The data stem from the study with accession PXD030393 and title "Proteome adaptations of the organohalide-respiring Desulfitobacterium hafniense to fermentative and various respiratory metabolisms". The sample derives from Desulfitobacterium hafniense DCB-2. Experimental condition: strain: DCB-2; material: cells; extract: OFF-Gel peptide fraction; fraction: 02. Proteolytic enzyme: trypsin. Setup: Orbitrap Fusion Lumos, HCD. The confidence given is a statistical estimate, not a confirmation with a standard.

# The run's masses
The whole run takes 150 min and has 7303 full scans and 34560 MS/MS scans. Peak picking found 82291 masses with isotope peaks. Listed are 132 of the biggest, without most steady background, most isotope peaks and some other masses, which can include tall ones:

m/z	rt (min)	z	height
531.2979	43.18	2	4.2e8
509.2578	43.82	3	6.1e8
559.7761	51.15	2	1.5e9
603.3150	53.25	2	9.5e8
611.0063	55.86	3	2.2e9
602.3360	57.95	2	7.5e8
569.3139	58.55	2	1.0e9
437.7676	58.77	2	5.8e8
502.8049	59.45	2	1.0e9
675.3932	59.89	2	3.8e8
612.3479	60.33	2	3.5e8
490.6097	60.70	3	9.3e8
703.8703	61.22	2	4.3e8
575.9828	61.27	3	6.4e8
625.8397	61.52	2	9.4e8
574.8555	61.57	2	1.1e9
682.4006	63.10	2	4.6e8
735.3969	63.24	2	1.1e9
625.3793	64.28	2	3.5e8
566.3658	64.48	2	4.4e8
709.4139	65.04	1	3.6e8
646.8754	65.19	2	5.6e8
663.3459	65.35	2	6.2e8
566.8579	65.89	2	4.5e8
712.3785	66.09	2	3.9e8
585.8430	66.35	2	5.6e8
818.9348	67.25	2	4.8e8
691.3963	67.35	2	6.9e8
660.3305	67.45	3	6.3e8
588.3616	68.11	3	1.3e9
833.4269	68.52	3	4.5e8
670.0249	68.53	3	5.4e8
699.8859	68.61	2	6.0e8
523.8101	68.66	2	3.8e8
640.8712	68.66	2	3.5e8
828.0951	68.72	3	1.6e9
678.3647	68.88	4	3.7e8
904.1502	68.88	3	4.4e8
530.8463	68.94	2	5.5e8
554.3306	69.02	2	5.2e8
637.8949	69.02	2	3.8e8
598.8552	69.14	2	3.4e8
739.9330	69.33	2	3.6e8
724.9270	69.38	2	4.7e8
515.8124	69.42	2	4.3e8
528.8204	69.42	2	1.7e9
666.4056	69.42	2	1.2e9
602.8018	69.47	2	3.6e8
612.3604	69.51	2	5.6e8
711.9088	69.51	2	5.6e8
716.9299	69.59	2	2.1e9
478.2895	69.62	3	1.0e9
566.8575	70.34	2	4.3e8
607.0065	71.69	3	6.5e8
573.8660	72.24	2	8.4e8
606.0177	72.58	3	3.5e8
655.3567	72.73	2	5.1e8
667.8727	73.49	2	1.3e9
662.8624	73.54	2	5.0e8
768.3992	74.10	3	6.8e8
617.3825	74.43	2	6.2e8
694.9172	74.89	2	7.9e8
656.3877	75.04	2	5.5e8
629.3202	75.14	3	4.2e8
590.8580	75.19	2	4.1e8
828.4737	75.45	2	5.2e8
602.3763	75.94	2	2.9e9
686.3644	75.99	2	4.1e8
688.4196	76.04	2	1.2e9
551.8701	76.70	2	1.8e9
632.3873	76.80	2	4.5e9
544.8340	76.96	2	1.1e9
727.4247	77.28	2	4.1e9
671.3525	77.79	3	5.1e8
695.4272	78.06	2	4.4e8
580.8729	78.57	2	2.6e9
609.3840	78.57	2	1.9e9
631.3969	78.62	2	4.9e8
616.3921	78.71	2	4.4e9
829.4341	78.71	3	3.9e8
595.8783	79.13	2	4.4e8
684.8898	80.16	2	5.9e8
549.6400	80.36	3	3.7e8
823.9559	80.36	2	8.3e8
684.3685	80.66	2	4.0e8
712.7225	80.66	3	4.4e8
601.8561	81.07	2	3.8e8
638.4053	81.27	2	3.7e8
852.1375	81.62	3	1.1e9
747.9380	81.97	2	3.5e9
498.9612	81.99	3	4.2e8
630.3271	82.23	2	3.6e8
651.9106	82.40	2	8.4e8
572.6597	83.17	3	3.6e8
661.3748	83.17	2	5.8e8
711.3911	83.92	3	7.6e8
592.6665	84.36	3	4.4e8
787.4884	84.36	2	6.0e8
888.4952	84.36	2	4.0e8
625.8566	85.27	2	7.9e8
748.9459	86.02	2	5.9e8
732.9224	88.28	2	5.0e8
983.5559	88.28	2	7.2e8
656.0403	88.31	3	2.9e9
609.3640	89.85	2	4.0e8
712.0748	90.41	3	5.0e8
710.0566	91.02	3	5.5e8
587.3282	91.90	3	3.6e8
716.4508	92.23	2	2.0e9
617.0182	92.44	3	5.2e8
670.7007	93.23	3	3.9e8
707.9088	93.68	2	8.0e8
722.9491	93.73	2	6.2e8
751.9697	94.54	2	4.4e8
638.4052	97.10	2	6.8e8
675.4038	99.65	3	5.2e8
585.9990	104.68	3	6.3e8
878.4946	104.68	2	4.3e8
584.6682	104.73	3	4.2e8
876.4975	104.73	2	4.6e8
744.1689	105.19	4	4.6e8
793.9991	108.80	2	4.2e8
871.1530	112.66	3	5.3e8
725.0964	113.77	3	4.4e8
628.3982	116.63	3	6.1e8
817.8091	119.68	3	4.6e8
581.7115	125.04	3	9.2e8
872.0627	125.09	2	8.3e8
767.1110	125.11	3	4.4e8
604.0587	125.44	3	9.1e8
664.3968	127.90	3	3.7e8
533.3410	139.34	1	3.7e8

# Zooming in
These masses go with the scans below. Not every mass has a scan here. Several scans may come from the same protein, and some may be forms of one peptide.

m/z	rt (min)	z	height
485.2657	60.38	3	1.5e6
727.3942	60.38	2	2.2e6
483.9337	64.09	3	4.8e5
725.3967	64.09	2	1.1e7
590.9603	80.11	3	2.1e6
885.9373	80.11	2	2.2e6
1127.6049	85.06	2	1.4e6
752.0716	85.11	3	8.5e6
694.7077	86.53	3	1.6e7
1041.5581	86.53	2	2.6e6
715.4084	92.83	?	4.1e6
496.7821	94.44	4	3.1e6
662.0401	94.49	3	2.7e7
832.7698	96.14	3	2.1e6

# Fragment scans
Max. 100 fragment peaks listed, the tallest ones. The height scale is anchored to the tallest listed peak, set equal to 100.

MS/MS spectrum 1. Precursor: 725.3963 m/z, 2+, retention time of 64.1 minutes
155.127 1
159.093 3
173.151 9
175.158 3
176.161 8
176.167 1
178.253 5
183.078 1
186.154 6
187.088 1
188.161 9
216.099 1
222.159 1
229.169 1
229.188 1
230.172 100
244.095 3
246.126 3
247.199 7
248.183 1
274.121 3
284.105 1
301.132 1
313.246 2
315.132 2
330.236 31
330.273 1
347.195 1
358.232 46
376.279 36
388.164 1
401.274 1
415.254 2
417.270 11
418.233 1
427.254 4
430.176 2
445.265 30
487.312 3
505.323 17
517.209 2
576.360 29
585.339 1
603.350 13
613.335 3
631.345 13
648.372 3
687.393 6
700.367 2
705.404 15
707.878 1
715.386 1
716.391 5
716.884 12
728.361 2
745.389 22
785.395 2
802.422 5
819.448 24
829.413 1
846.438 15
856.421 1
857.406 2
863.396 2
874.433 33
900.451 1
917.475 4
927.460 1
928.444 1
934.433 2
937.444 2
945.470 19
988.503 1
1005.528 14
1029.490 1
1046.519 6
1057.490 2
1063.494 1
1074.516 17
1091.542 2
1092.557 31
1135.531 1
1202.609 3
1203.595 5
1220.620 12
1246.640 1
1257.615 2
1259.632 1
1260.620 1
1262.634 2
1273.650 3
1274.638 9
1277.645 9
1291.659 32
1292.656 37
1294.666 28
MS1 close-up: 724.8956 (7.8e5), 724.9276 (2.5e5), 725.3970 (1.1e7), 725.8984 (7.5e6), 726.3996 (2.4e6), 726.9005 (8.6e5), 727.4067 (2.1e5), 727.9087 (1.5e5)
Putative peptide: (tmt)-QSWNEAEK(tmt)
P(correct): 99%
Source protein: ATP-dependent endonuclease of the OLD family-like protein (Dhaf_4449, B8FVQ2)
Annotated peaks: 159.093 = imm. W; 216.099 = NE-CO internal; 230.172 = tag ion; 244.095 = NE internal; 246.126 = SW-CO internal; 274.121 = SW internal; 301.132 = WN internal; 315.132 = NEA internal; 330.236 = a1; 358.232 = b1; 376.279 = y1; 388.164 = SWN internal; 417.270 = a2; 427.254 = b2-H2O; 430.176 = WNE internal; 445.265 = b2; 487.312 = y2-H2O; 505.323 = y2; 517.209 = SWNE internal; 576.360 = y3; 603.350 = a3; 613.335 = b3-H2O; 631.345 = b3; 687.393 = y4-H2O; 705.404 = y4; 716.391 = prec-H2O²⁺; 716.884 = prec-NH3²⁺; 728.361 = b4-NH3; 745.389 = b4; 802.422 = y5-NH3; 819.448 = y5; 846.438 = a5; 856.421 = b5-H2O; 857.406 = b5-NH3; 874.433 = b5; 917.475 = a6; 927.460 = b6-H2O; 928.444 = b6-NH3; 945.470 = b6; 988.503 = y6-NH3; 1005.528 = y6; 1046.519 = a7; 1057.490 = b7-NH3; 1074.516 = b7; 1092.557 = y7

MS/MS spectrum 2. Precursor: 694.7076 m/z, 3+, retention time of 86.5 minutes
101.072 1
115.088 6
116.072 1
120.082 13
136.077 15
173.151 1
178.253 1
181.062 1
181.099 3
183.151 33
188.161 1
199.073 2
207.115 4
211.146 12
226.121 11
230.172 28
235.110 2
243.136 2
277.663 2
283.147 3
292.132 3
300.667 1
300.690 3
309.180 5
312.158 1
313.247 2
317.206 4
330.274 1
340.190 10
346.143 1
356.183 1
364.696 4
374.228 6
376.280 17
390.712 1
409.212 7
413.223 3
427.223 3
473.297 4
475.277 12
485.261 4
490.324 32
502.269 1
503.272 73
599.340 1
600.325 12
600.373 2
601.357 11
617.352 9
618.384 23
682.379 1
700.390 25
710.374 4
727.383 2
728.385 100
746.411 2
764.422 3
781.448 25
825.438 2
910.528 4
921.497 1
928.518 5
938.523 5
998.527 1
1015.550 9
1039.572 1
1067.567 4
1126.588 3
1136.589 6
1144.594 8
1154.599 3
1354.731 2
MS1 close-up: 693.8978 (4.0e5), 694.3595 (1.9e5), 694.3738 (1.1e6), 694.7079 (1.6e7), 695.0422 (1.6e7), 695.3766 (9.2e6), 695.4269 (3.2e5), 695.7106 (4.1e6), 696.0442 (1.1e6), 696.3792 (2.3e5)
Putative peptide: (tmt)-SGEPQPIESFYQNK(tmt)
P(correct): 99%
Source protein: ATP-dependent endonuclease of the OLD family-like protein (Dhaf_4449, B8FVQ2)
Annotated peaks: 101.072 = imm. Q; 120.082 = imm. F; 136.077 = imm. Y; 183.151 = PI-CO internal; 207.115 = SF-CO internal; 211.146 = PI internal; 226.121 = PQ internal; 230.172 = tag ion; 235.110 = SF internal; 243.136 = IE internal; 292.132 = YQ internal; 317.206 = b1; 340.190 = PIE internal; 374.228 = b2; 376.280 = y1; 427.223 = PIES internal; 473.297 = y2-NH3; 475.277 = a3; 485.261 = b3-H2O; 490.324 = y2; 503.272 = b3; 600.325 = b4; 600.373 = y3-H2O; 601.357 = y3-NH3; 618.384 = y3; 700.390 = a5; 710.374 = b5-H2O; 728.385 = b5; 764.422 = y4-NH3; 781.448 = y4; 825.438 = b6; 910.528 = a7; 921.497 = b7-NH3; 928.518 = y5; 938.523 = b7; 998.527 = y6-NH3; 1015.550 = y6; 1039.572 = a8; 1067.567 = b8; 1126.588 = y7-H2O; 1136.589 = b9-H2O; 1144.594 = y7; 1154.599 = b9; 1354.731 = y9

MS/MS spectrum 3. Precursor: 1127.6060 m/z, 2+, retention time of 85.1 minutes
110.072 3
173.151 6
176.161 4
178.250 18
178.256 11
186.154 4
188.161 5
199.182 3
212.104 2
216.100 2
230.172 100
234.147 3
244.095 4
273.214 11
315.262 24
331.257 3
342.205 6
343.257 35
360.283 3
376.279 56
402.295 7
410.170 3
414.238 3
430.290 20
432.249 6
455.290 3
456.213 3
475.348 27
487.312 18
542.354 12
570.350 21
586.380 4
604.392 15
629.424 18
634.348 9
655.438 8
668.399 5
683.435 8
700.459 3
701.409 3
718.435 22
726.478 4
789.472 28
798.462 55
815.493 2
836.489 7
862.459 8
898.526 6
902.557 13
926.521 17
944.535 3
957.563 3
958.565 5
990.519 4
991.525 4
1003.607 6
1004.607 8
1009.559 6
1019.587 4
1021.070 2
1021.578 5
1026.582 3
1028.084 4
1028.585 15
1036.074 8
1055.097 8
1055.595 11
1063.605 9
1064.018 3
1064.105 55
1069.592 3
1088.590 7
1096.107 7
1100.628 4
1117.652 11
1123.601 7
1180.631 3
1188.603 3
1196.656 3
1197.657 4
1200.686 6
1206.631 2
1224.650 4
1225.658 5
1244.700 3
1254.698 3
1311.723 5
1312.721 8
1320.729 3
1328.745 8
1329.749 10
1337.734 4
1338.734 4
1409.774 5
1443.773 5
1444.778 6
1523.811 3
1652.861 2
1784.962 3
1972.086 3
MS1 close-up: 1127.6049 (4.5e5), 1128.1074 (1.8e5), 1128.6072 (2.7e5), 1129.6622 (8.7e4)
Putative peptide: (tmt)-LSGM(ox)IDQM(ox)NTLANEVK(tmt)
P(correct): 99%
Source protein: ATP-dependent endonuclease of the OLD family-like protein (Dhaf_4449, B8FVQ2)
Annotated peaks: 230.172 = tag ion; 315.262 = a1; 343.257 = b1; 376.279 = y1; 402.295 = a2; 430.290 = b2; 475.348 = y2; 487.312 = b3; 570.350 = b4-CH4SO; 586.380 = y3-H2O; 604.392 = y3; 634.348 = b4; 683.435 = b5-CH4SO; 701.409 = y4-NH3; 718.435 = y4; 789.472 = y5; 798.462 = b6-CH4SO; 862.459 = b6; 902.557 = y6; 926.521 = b7-CH4SO; 990.519 = b7; 991.525 = b7 M+1; 1003.607 = y7; 1100.628 = y8-NH3; 1117.652 = y8; 1200.686 = y9-CH4SO; 1328.745 = y10-CH4SO; 1329.749 = y10-CH4SO M+1; 1443.773 = y11-CH4SO; 1444.778 = y11-CH4SO M+1

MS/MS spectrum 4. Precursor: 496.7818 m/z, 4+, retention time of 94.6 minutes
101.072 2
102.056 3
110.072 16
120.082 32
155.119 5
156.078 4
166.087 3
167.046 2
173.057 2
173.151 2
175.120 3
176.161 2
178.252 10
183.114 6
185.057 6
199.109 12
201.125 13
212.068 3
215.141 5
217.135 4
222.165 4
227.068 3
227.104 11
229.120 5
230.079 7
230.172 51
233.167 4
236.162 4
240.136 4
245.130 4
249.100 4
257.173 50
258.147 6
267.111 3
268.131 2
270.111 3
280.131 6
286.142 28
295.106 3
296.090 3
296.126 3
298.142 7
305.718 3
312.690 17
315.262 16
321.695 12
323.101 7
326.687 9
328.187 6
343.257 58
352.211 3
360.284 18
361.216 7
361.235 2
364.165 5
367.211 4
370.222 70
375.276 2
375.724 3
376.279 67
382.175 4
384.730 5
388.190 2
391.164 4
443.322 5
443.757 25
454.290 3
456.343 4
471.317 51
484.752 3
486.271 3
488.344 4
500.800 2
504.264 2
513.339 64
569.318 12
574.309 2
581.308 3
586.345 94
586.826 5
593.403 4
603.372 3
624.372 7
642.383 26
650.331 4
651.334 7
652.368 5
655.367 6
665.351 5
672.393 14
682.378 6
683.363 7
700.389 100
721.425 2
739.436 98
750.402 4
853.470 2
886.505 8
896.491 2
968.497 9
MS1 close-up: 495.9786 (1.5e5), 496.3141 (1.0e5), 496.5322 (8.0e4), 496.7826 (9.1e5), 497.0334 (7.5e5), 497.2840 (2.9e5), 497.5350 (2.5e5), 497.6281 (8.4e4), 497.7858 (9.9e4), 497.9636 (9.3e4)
Putative peptide: (tmt)-LQDNIGDIFPEHK(tmt)
P(correct): 99%
Source protein: ATP-dependent endonuclease of the OLD family-like protein (Dhaf_4449, B8FVQ2)
Annotated peaks: 101.072 = imm. Q; 102.056 = imm. E; 110.072 = imm. H; 120.082 = imm. F; 173.057 = GD internal; 199.109 = PE-CO internal; 201.125 = DI-CO internal; 217.135 = FP-CO internal; 227.104 = PE internal; 229.120 = DI internal; 230.079 = DN internal; 230.172 = tag ion; 245.130 = FP internal; 249.100 = EH-H2O internal; 257.173 = y2²⁺; 267.111 = EH internal; 286.142 = IGD internal; 312.690 = y3-H2O²⁺; 315.262 = a1; 321.695 = y3²⁺; 343.257 = b1; 361.216 = y4-H2O²⁺; 364.165 = PEH internal; 370.222 = y4²⁺; 376.279 = y1; 443.322 = a2; 443.757 = y5²⁺; 454.290 = b2-NH3; 471.317 = b2; 513.339 = y2; 569.318 = b3-NH3; 586.345 = b3; 624.372 = y3-H2O; 642.383 = y3; 672.393 = a4; 682.378 = b4-H2O; 683.363 = b4-NH3; 700.389 = b4; 721.425 = y4-H2O; 739.436 = y4; 853.470 = b6-NH3; 886.505 = y5; 968.497 = b7-NH3

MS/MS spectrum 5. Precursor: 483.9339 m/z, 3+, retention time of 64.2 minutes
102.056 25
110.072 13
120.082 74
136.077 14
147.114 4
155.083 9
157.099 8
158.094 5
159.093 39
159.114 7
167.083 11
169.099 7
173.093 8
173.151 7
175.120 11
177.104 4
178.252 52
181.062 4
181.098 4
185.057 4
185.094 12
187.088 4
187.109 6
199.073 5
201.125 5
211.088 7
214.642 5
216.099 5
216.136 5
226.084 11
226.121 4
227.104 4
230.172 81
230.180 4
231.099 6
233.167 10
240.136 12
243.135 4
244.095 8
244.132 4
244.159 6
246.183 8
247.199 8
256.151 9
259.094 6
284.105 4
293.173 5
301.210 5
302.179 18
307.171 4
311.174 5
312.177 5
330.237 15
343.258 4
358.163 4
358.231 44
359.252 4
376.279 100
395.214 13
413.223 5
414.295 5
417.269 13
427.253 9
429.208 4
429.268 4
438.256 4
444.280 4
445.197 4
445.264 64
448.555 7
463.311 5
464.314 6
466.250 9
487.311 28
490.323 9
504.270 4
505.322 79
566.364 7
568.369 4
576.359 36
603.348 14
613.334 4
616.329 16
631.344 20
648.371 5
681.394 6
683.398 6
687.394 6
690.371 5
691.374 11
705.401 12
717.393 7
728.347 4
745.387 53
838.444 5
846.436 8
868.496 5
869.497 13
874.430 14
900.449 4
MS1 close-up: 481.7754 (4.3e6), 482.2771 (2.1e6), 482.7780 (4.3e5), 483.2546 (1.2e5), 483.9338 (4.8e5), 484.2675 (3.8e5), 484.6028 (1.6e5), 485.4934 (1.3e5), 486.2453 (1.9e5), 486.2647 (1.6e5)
The same neutral mass as scan 1, at another charge and at about the same time. Shared peaks include that scan's b2, b3, b4, b5, y1, y2, y3 and y4.
Putative peptide: (tmt)-QSWNEAEK(tmt)
P(correct): 99%
Source protein: ATP-dependent endonuclease of the OLD family-like protein (Dhaf_4449, B8FVQ2)
Annotated peaks: 102.056 = imm. E; 159.093 = imm. W; 216.099 = NE-CO internal; 226.084 = NE-H2O internal; 230.172 = tag ion; 244.095 = NE internal; 244.159 = y2-H2O²⁺; 330.237 = a1; 358.231 = b1; 359.252 = y1-NH3; 376.279 = y1; 417.269 = a2; 427.253 = b2-H2O; 445.264 = b2; 487.311 = y2-H2O; 505.322 = y2; 576.359 = y3; 603.348 = a3; 613.334 = b3-H2O; 631.344 = b3; 687.394 = y4-H2O; 705.401 = y4; 717.393 = a4; 745.387 = b4; 846.436 = a5; 874.430 = b5

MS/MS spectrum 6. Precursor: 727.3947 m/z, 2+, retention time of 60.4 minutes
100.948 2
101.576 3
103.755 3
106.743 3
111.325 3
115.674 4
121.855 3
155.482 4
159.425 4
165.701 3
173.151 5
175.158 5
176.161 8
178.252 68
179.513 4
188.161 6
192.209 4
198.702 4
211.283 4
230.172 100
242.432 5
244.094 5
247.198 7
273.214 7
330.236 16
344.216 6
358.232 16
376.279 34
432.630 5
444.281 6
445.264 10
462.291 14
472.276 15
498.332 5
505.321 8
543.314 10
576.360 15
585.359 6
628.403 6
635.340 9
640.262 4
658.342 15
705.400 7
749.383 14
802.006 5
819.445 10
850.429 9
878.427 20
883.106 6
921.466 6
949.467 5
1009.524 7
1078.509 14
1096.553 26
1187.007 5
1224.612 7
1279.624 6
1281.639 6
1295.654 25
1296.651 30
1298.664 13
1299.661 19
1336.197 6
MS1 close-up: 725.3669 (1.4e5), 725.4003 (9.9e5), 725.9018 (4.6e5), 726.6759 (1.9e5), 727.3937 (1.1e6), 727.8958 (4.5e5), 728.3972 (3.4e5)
Compared with scan 5, this peptide measures about 3.99 Da heavier. The peaks in common include that scan's b1, b2, y1, y2, y3 and y4. Moved by the same mass: scan 5's b3 to 635.340, b4 to 749.383, b5 to 878.427.
Putative peptide: (tmt)-QSW(kyn)NEAEK(tmt)
P(correct): 90%
Source protein: ATP-dependent endonuclease of the OLD family-like protein (Dhaf_4449, B8FVQ2)
Annotated peaks: 230.172 = tag ion; 330.236 = a1; 358.232 = b1; 376.279 = y1; 445.264 = b2; 505.321 = y2; 576.360 = y3; 635.340 = b3; 705.400 = y4; 749.383 = b4; 819.445 = y5; 850.429 = a5; 878.427 = b5; 921.466 = a6; 949.467 = b6; 1009.524 = y6; 1078.509 = b7; 1096.553 = y7

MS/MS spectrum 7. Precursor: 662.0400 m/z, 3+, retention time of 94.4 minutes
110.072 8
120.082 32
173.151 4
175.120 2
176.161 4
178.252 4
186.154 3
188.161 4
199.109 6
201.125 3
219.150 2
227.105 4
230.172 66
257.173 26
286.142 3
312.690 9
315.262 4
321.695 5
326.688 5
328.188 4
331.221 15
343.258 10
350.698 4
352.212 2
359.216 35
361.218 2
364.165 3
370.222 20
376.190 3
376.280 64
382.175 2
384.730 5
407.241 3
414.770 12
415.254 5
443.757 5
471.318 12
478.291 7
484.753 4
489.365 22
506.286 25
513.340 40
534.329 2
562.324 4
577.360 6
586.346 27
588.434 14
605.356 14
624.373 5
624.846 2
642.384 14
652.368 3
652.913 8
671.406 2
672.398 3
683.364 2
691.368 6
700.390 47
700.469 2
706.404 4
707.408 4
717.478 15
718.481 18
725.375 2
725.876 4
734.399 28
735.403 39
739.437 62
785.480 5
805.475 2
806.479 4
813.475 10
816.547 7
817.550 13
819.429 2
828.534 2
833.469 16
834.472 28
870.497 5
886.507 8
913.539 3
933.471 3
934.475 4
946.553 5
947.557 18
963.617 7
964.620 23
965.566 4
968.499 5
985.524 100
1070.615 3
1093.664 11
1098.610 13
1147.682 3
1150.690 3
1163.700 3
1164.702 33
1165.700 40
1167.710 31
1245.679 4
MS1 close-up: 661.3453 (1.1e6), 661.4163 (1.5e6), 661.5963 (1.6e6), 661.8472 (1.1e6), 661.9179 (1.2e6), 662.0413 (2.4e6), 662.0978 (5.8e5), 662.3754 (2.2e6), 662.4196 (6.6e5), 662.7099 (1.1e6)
The same neutral mass as scan 4, at another charge and at about the same time. Recurring here: scan 4's y2, y2²⁺, y3, y3²⁺, y4, y4²⁺, y5 and y5²⁺.
Putative peptide: (tmt)-LQDNIGDIFPEHK(tmt)
P(correct): 99%
Source protein: ATP-dependent endonuclease of the OLD family-like protein (Dhaf_4449, B8FVQ2)
Annotated peaks: 110.072 = imm. H; 120.082 = imm. F; 199.109 = PE-CO internal; 227.105 = PE internal; 230.172 = tag ion; 257.173 = y2²⁺; 286.142 = IGD internal; 312.690 = y3-H2O²⁺; 315.262 = a1; 321.695 = y3²⁺; 343.258 = b1; 361.218 = y4-H2O²⁺; 364.165 = PEH internal; 370.222 = y4²⁺; 376.190 = DIF internal; 376.280 = y1; 443.757 = y5²⁺; 471.318 = b2; 513.340 = y2; 586.346 = b3; 624.373 = y3-H2O; 642.384 = y3; 672.398 = a4; 683.364 = b4-NH3; 700.390 = b4; 739.437 = y4; 785.480 = a5; 813.475 = b5; 870.497 = b6; 886.507 = y5; 968.499 = b7-NH3; 985.524 = b7; 1070.615 = a8; 1098.610 = b8; 1245.679 = b9
Likely co-fragmented peptide: (tmt)-EFVEVLK(tmt) (2+, m/z 661.42): 489.365 = y2; 506.286 = b2; 588.434 = y3; 605.356 = b3; 717.478 = y4; 734.399 = b4; 816.547 = y5; 833.469 = b5; 946.553 = b6; 963.617 = y6

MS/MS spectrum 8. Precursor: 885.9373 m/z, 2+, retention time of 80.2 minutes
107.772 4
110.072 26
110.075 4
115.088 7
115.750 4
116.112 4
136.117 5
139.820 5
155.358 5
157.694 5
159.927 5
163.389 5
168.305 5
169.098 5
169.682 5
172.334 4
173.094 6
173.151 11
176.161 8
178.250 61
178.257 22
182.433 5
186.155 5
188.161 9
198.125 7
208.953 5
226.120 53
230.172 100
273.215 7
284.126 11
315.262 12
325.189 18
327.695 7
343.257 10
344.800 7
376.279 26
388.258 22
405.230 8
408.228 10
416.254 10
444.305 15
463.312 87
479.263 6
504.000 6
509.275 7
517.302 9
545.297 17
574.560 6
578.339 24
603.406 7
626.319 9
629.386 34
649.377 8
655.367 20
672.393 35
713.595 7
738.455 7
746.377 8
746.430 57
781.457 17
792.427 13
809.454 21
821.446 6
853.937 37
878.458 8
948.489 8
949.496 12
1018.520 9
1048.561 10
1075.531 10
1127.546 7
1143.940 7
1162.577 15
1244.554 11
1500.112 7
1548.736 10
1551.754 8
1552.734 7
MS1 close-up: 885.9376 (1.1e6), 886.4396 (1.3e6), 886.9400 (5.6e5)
Putative peptide: (tmt)-WESGGM(ox)GGWDSK(tmt)
P(correct): 99%
Source protein: ATP-dependent endonuclease of the OLD family-like protein (Dhaf_4449, B8FVQ2)
Annotated peaks: 230.172 = tag ion; 376.279 = y1; 388.258 = a1; 416.254 = b1; 463.312 = y2; 517.302 = a2; 545.297 = b2; 578.339 = y3; 746.377 = b5; 821.446 = y5; 853.937 = prec-CH4SO²⁺; 878.458 = y6; 1018.520 = y8-CH4SO; 1162.577 = y10-CH4SO

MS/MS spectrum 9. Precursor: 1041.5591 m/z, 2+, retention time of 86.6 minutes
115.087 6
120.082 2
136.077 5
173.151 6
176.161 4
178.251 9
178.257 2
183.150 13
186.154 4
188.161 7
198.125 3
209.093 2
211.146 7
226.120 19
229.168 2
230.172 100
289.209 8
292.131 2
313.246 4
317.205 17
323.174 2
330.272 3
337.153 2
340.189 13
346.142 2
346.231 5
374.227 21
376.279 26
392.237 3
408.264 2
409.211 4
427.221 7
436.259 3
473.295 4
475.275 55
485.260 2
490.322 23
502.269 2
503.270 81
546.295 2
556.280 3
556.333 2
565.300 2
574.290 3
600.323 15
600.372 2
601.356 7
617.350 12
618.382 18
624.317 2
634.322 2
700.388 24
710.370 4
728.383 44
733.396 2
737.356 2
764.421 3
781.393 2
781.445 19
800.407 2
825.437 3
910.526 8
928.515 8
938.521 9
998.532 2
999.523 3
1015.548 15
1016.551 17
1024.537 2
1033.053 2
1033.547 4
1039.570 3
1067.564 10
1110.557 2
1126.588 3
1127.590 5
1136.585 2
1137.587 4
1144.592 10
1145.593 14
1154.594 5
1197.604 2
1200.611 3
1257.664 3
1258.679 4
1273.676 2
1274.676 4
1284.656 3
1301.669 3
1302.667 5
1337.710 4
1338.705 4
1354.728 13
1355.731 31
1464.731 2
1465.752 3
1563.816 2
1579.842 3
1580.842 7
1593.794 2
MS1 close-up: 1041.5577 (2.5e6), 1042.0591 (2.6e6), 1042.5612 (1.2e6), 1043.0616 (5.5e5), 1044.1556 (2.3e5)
The same neutral mass as scan 2, in a different charge state and at about the same time. Recurring here: scan 2's y1, y2, y3, y4, y5, y6, y7 and y9.
Putative peptide: (tmt)-SGEPQPIESFYQNK(tmt)
P(correct): 99%
Source protein: ATP-dependent endonuclease of the OLD family-like protein (Dhaf_4449, B8FVQ2)
Annotated peaks: 120.082 = imm. F; 136.077 = imm. Y; 183.150 = PI-CO internal; 198.125 = PQ-CO internal; 211.146 = PI internal; 226.120 = PQ internal; 230.172 = tag ion; 289.209 = a1; 292.131 = YQ internal; 317.205 = b1; 323.174 = PQP internal; 340.189 = PIE internal; 346.231 = a2; 374.227 = b2; 376.279 = y1; 427.221 = PIES internal; 436.259 = PQPI internal; 473.295 = y2-NH3; 475.275 = a3; 485.260 = b3-H2O; 490.322 = y2; 503.270 = b3; 565.300 = PQPIE internal; 574.290 = PIESF internal; 600.323 = b4; 600.372 = y3-H2O; 601.356 = y3-NH3; 618.382 = y3; 700.388 = a5; 710.370 = b5-H2O; 728.383 = b5; 737.356 = PIESFY internal; 764.421 = y4-NH3; 781.445 = y4; 825.437 = b6; 910.526 = a7; 928.515 = y5; 938.521 = b7; 1015.548 = y6; 1016.551 = y6 M+1; 1039.570 = a8; 1067.564 = b8; 1126.588 = y7-H2O; 1136.585 = b9-H2O; 1144.592 = y7; 1145.593 = y7 M+1; 1154.594 = b9; 1273.676 = a10; 1301.669 = b10; 1337.710 = y9-NH3; 1338.705 = y9-NH3 M+1; 1354.728 = y9; 1464.731 = b11; 1465.752 = y10-NH3; 1579.842 = y11

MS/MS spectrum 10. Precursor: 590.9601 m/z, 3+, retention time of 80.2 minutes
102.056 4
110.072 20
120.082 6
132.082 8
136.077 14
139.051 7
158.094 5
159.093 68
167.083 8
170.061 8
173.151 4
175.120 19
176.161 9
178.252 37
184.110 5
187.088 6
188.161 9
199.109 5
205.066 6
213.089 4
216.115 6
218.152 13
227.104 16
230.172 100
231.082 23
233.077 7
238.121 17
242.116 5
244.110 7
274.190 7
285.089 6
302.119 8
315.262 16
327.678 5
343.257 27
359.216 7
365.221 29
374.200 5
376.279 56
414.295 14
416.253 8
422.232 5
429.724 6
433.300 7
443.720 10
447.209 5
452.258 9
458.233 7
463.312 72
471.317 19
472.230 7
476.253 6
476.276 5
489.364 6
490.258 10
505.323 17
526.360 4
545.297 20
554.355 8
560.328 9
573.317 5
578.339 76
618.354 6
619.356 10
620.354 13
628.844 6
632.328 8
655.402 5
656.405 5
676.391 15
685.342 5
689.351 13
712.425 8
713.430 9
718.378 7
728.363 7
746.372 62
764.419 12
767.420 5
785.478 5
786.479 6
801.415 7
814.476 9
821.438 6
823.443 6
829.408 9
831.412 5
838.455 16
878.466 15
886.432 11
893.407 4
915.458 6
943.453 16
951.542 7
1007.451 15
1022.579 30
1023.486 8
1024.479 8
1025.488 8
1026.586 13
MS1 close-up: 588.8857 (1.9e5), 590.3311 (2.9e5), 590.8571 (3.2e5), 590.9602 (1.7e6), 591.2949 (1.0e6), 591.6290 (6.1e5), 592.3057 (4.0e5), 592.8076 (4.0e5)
Same neutral mass as scan 8, in a different charge state and at about the same time. The peaks in common include that scan's b1, b2, b5, y1, y2, y3, y5 and y6.
Putative peptide: (tmt)-WESGGM(ox)GGWDSK(tmt)
P(correct): 99%
Source protein: ATP-dependent endonuclease of the OLD family-like protein (Dhaf_4449, B8FVQ2)
Annotated peaks: 102.056 = imm. E; 159.093 = imm. W; 230.172 = tag ion; 374.200 = y4-NH3²⁺; 376.279 = y1; 416.253 = b1; 463.312 = y2; 545.297 = b2; 560.328 = y3-H2O; 578.339 = y3; 632.328 = b3; 689.351 = b4; 718.378 = a5; 728.363 = b5-H2O; 746.372 = b5; 764.419 = y4; 821.438 = y5; 829.408 = b6-CH4SO; 878.466 = y6; 886.432 = b7-CH4SO; 893.407 = b6; 943.453 = b8-CH4SO; 1007.451 = b8

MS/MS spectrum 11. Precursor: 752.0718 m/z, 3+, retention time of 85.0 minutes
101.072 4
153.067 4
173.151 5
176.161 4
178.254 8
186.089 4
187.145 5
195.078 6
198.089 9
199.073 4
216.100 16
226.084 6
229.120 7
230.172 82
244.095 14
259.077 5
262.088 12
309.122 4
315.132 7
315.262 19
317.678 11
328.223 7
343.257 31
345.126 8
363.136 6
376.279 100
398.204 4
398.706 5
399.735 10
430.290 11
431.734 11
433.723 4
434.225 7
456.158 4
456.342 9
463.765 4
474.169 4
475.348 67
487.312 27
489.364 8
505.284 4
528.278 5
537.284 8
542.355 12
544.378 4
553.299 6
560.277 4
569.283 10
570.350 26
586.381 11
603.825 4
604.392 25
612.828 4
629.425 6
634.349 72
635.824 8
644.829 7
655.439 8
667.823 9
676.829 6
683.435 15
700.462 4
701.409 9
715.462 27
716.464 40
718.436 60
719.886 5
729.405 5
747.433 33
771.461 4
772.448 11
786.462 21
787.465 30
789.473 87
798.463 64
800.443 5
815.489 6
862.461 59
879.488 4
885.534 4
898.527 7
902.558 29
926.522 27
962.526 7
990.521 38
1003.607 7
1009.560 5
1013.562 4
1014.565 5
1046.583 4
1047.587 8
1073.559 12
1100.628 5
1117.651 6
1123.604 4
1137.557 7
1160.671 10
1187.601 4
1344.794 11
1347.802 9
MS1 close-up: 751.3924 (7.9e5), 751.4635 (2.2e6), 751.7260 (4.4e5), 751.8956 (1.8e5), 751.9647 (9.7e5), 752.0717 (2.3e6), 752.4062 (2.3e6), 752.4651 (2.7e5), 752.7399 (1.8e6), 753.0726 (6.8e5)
Same neutral mass as scan 3, in a different charge state and at about the same time. The peaks in common include that scan's y1, y2, y3, y4, y5, y6, y7 and y8.
Putative peptide: (tmt)-LSGM(ox)IDQM(ox)NTLANEVK(tmt)
P(correct): 99%
Source protein: ATP-dependent endonuclease of the OLD family-like protein (Dhaf_4449, B8FVQ2)
Annotated peaks: 101.072 = imm. Q; 186.089 = AN internal; 198.089 = NT-H2O internal; 216.100 = NT internal; 229.120 = ID internal; 230.172 = tag ion; 244.095 = DQ internal; 262.088 = M(ox)N internal; 315.132 = ANE internal; 315.262 = a1; 343.257 = b1; 345.126 = M(ox)NT-H2O internal; 363.136 = M(ox)NT internal; 376.279 = y1; 430.290 = b2; 475.348 = y2; 487.312 = b3; 570.350 = b4-CH4SO; 586.381 = y3-H2O; 604.392 = y3; 634.349 = b4; 683.435 = b5-CH4SO; 701.409 = y4-NH3; 718.436 = y4; 747.433 = b5; 771.461 = y5-H2O; 772.448 = y5-NH3; 789.473 = y5; 798.463 = b6-CH4SO; 862.461 = b6; 885.534 = y6-NH3; 902.558 = y6; 926.522 = b7-CH4SO; 962.526 = a7; 990.521 = b7; 1003.607 = y7; 1073.559 = b8-CH4SO; 1100.628 = y8-NH3; 1117.651 = y8; 1137.557 = b8; 1187.601 = b9-CH4SO

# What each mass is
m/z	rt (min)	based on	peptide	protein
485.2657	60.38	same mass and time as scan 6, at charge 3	(tmt)-QSW(kyn)NEAEK(tmt)	ATP-dependent endonuclease of the OLD family-like protein (B8FVQ2)
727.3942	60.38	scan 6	(tmt)-QSW(kyn)NEAEK(tmt)	ATP-dependent endonuclease of the OLD family-like protein (B8FVQ2)
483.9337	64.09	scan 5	(tmt)-QSWNEAEK(tmt)	ATP-dependent endonuclease of the OLD family-like protein (B8FVQ2)
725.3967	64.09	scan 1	(tmt)-QSWNEAEK(tmt)	ATP-dependent endonuclease of the OLD family-like protein (B8FVQ2)
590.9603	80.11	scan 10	(tmt)-WESGGM(ox)GGWDSK(tmt)	ATP-dependent endonuclease of the OLD family-like protein (B8FVQ2)
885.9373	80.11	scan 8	(tmt)-WESGGM(ox)GGWDSK(tmt)	ATP-dependent endonuclease of the OLD family-like protein (B8FVQ2)
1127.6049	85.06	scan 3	(tmt)-LSGM(ox)IDQM(ox)NTLANEVK(tmt)	ATP-dependent endonuclease of the OLD family-like protein (B8FVQ2)
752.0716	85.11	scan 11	(tmt)-LSGM(ox)IDQM(ox)NTLANEVK(tmt)	ATP-dependent endonuclease of the OLD family-like protein (B8FVQ2)
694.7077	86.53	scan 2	(tmt)-SGEPQPIESFYQNK(tmt)	ATP-dependent endonuclease of the OLD family-like protein (B8FVQ2)
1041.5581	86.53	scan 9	(tmt)-SGEPQPIESFYQNK(tmt)	ATP-dependent endonuclease of the OLD family-like protein (B8FVQ2)
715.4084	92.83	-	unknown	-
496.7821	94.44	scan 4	(tmt)-LQDNIGDIFPEHK(tmt)	ATP-dependent endonuclease of the OLD family-like protein (B8FVQ2)
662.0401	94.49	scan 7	(tmt)-LQDNIGDIFPEHK(tmt)	ATP-dependent endonuclease of the OLD family-like protein (B8FVQ2)
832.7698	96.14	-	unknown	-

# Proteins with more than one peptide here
- Scans 1, 2, 3, 4, 5, 6, 7, 8, 9, 10 and 11: 5 peptides of ATP-dependent endonuclease of the OLD family-like protein (Dhaf_4449, B8FVQ2). These scans cover residues 50-63, 116-123, 125-136, 179-194 and 208-220 of its 564 residues.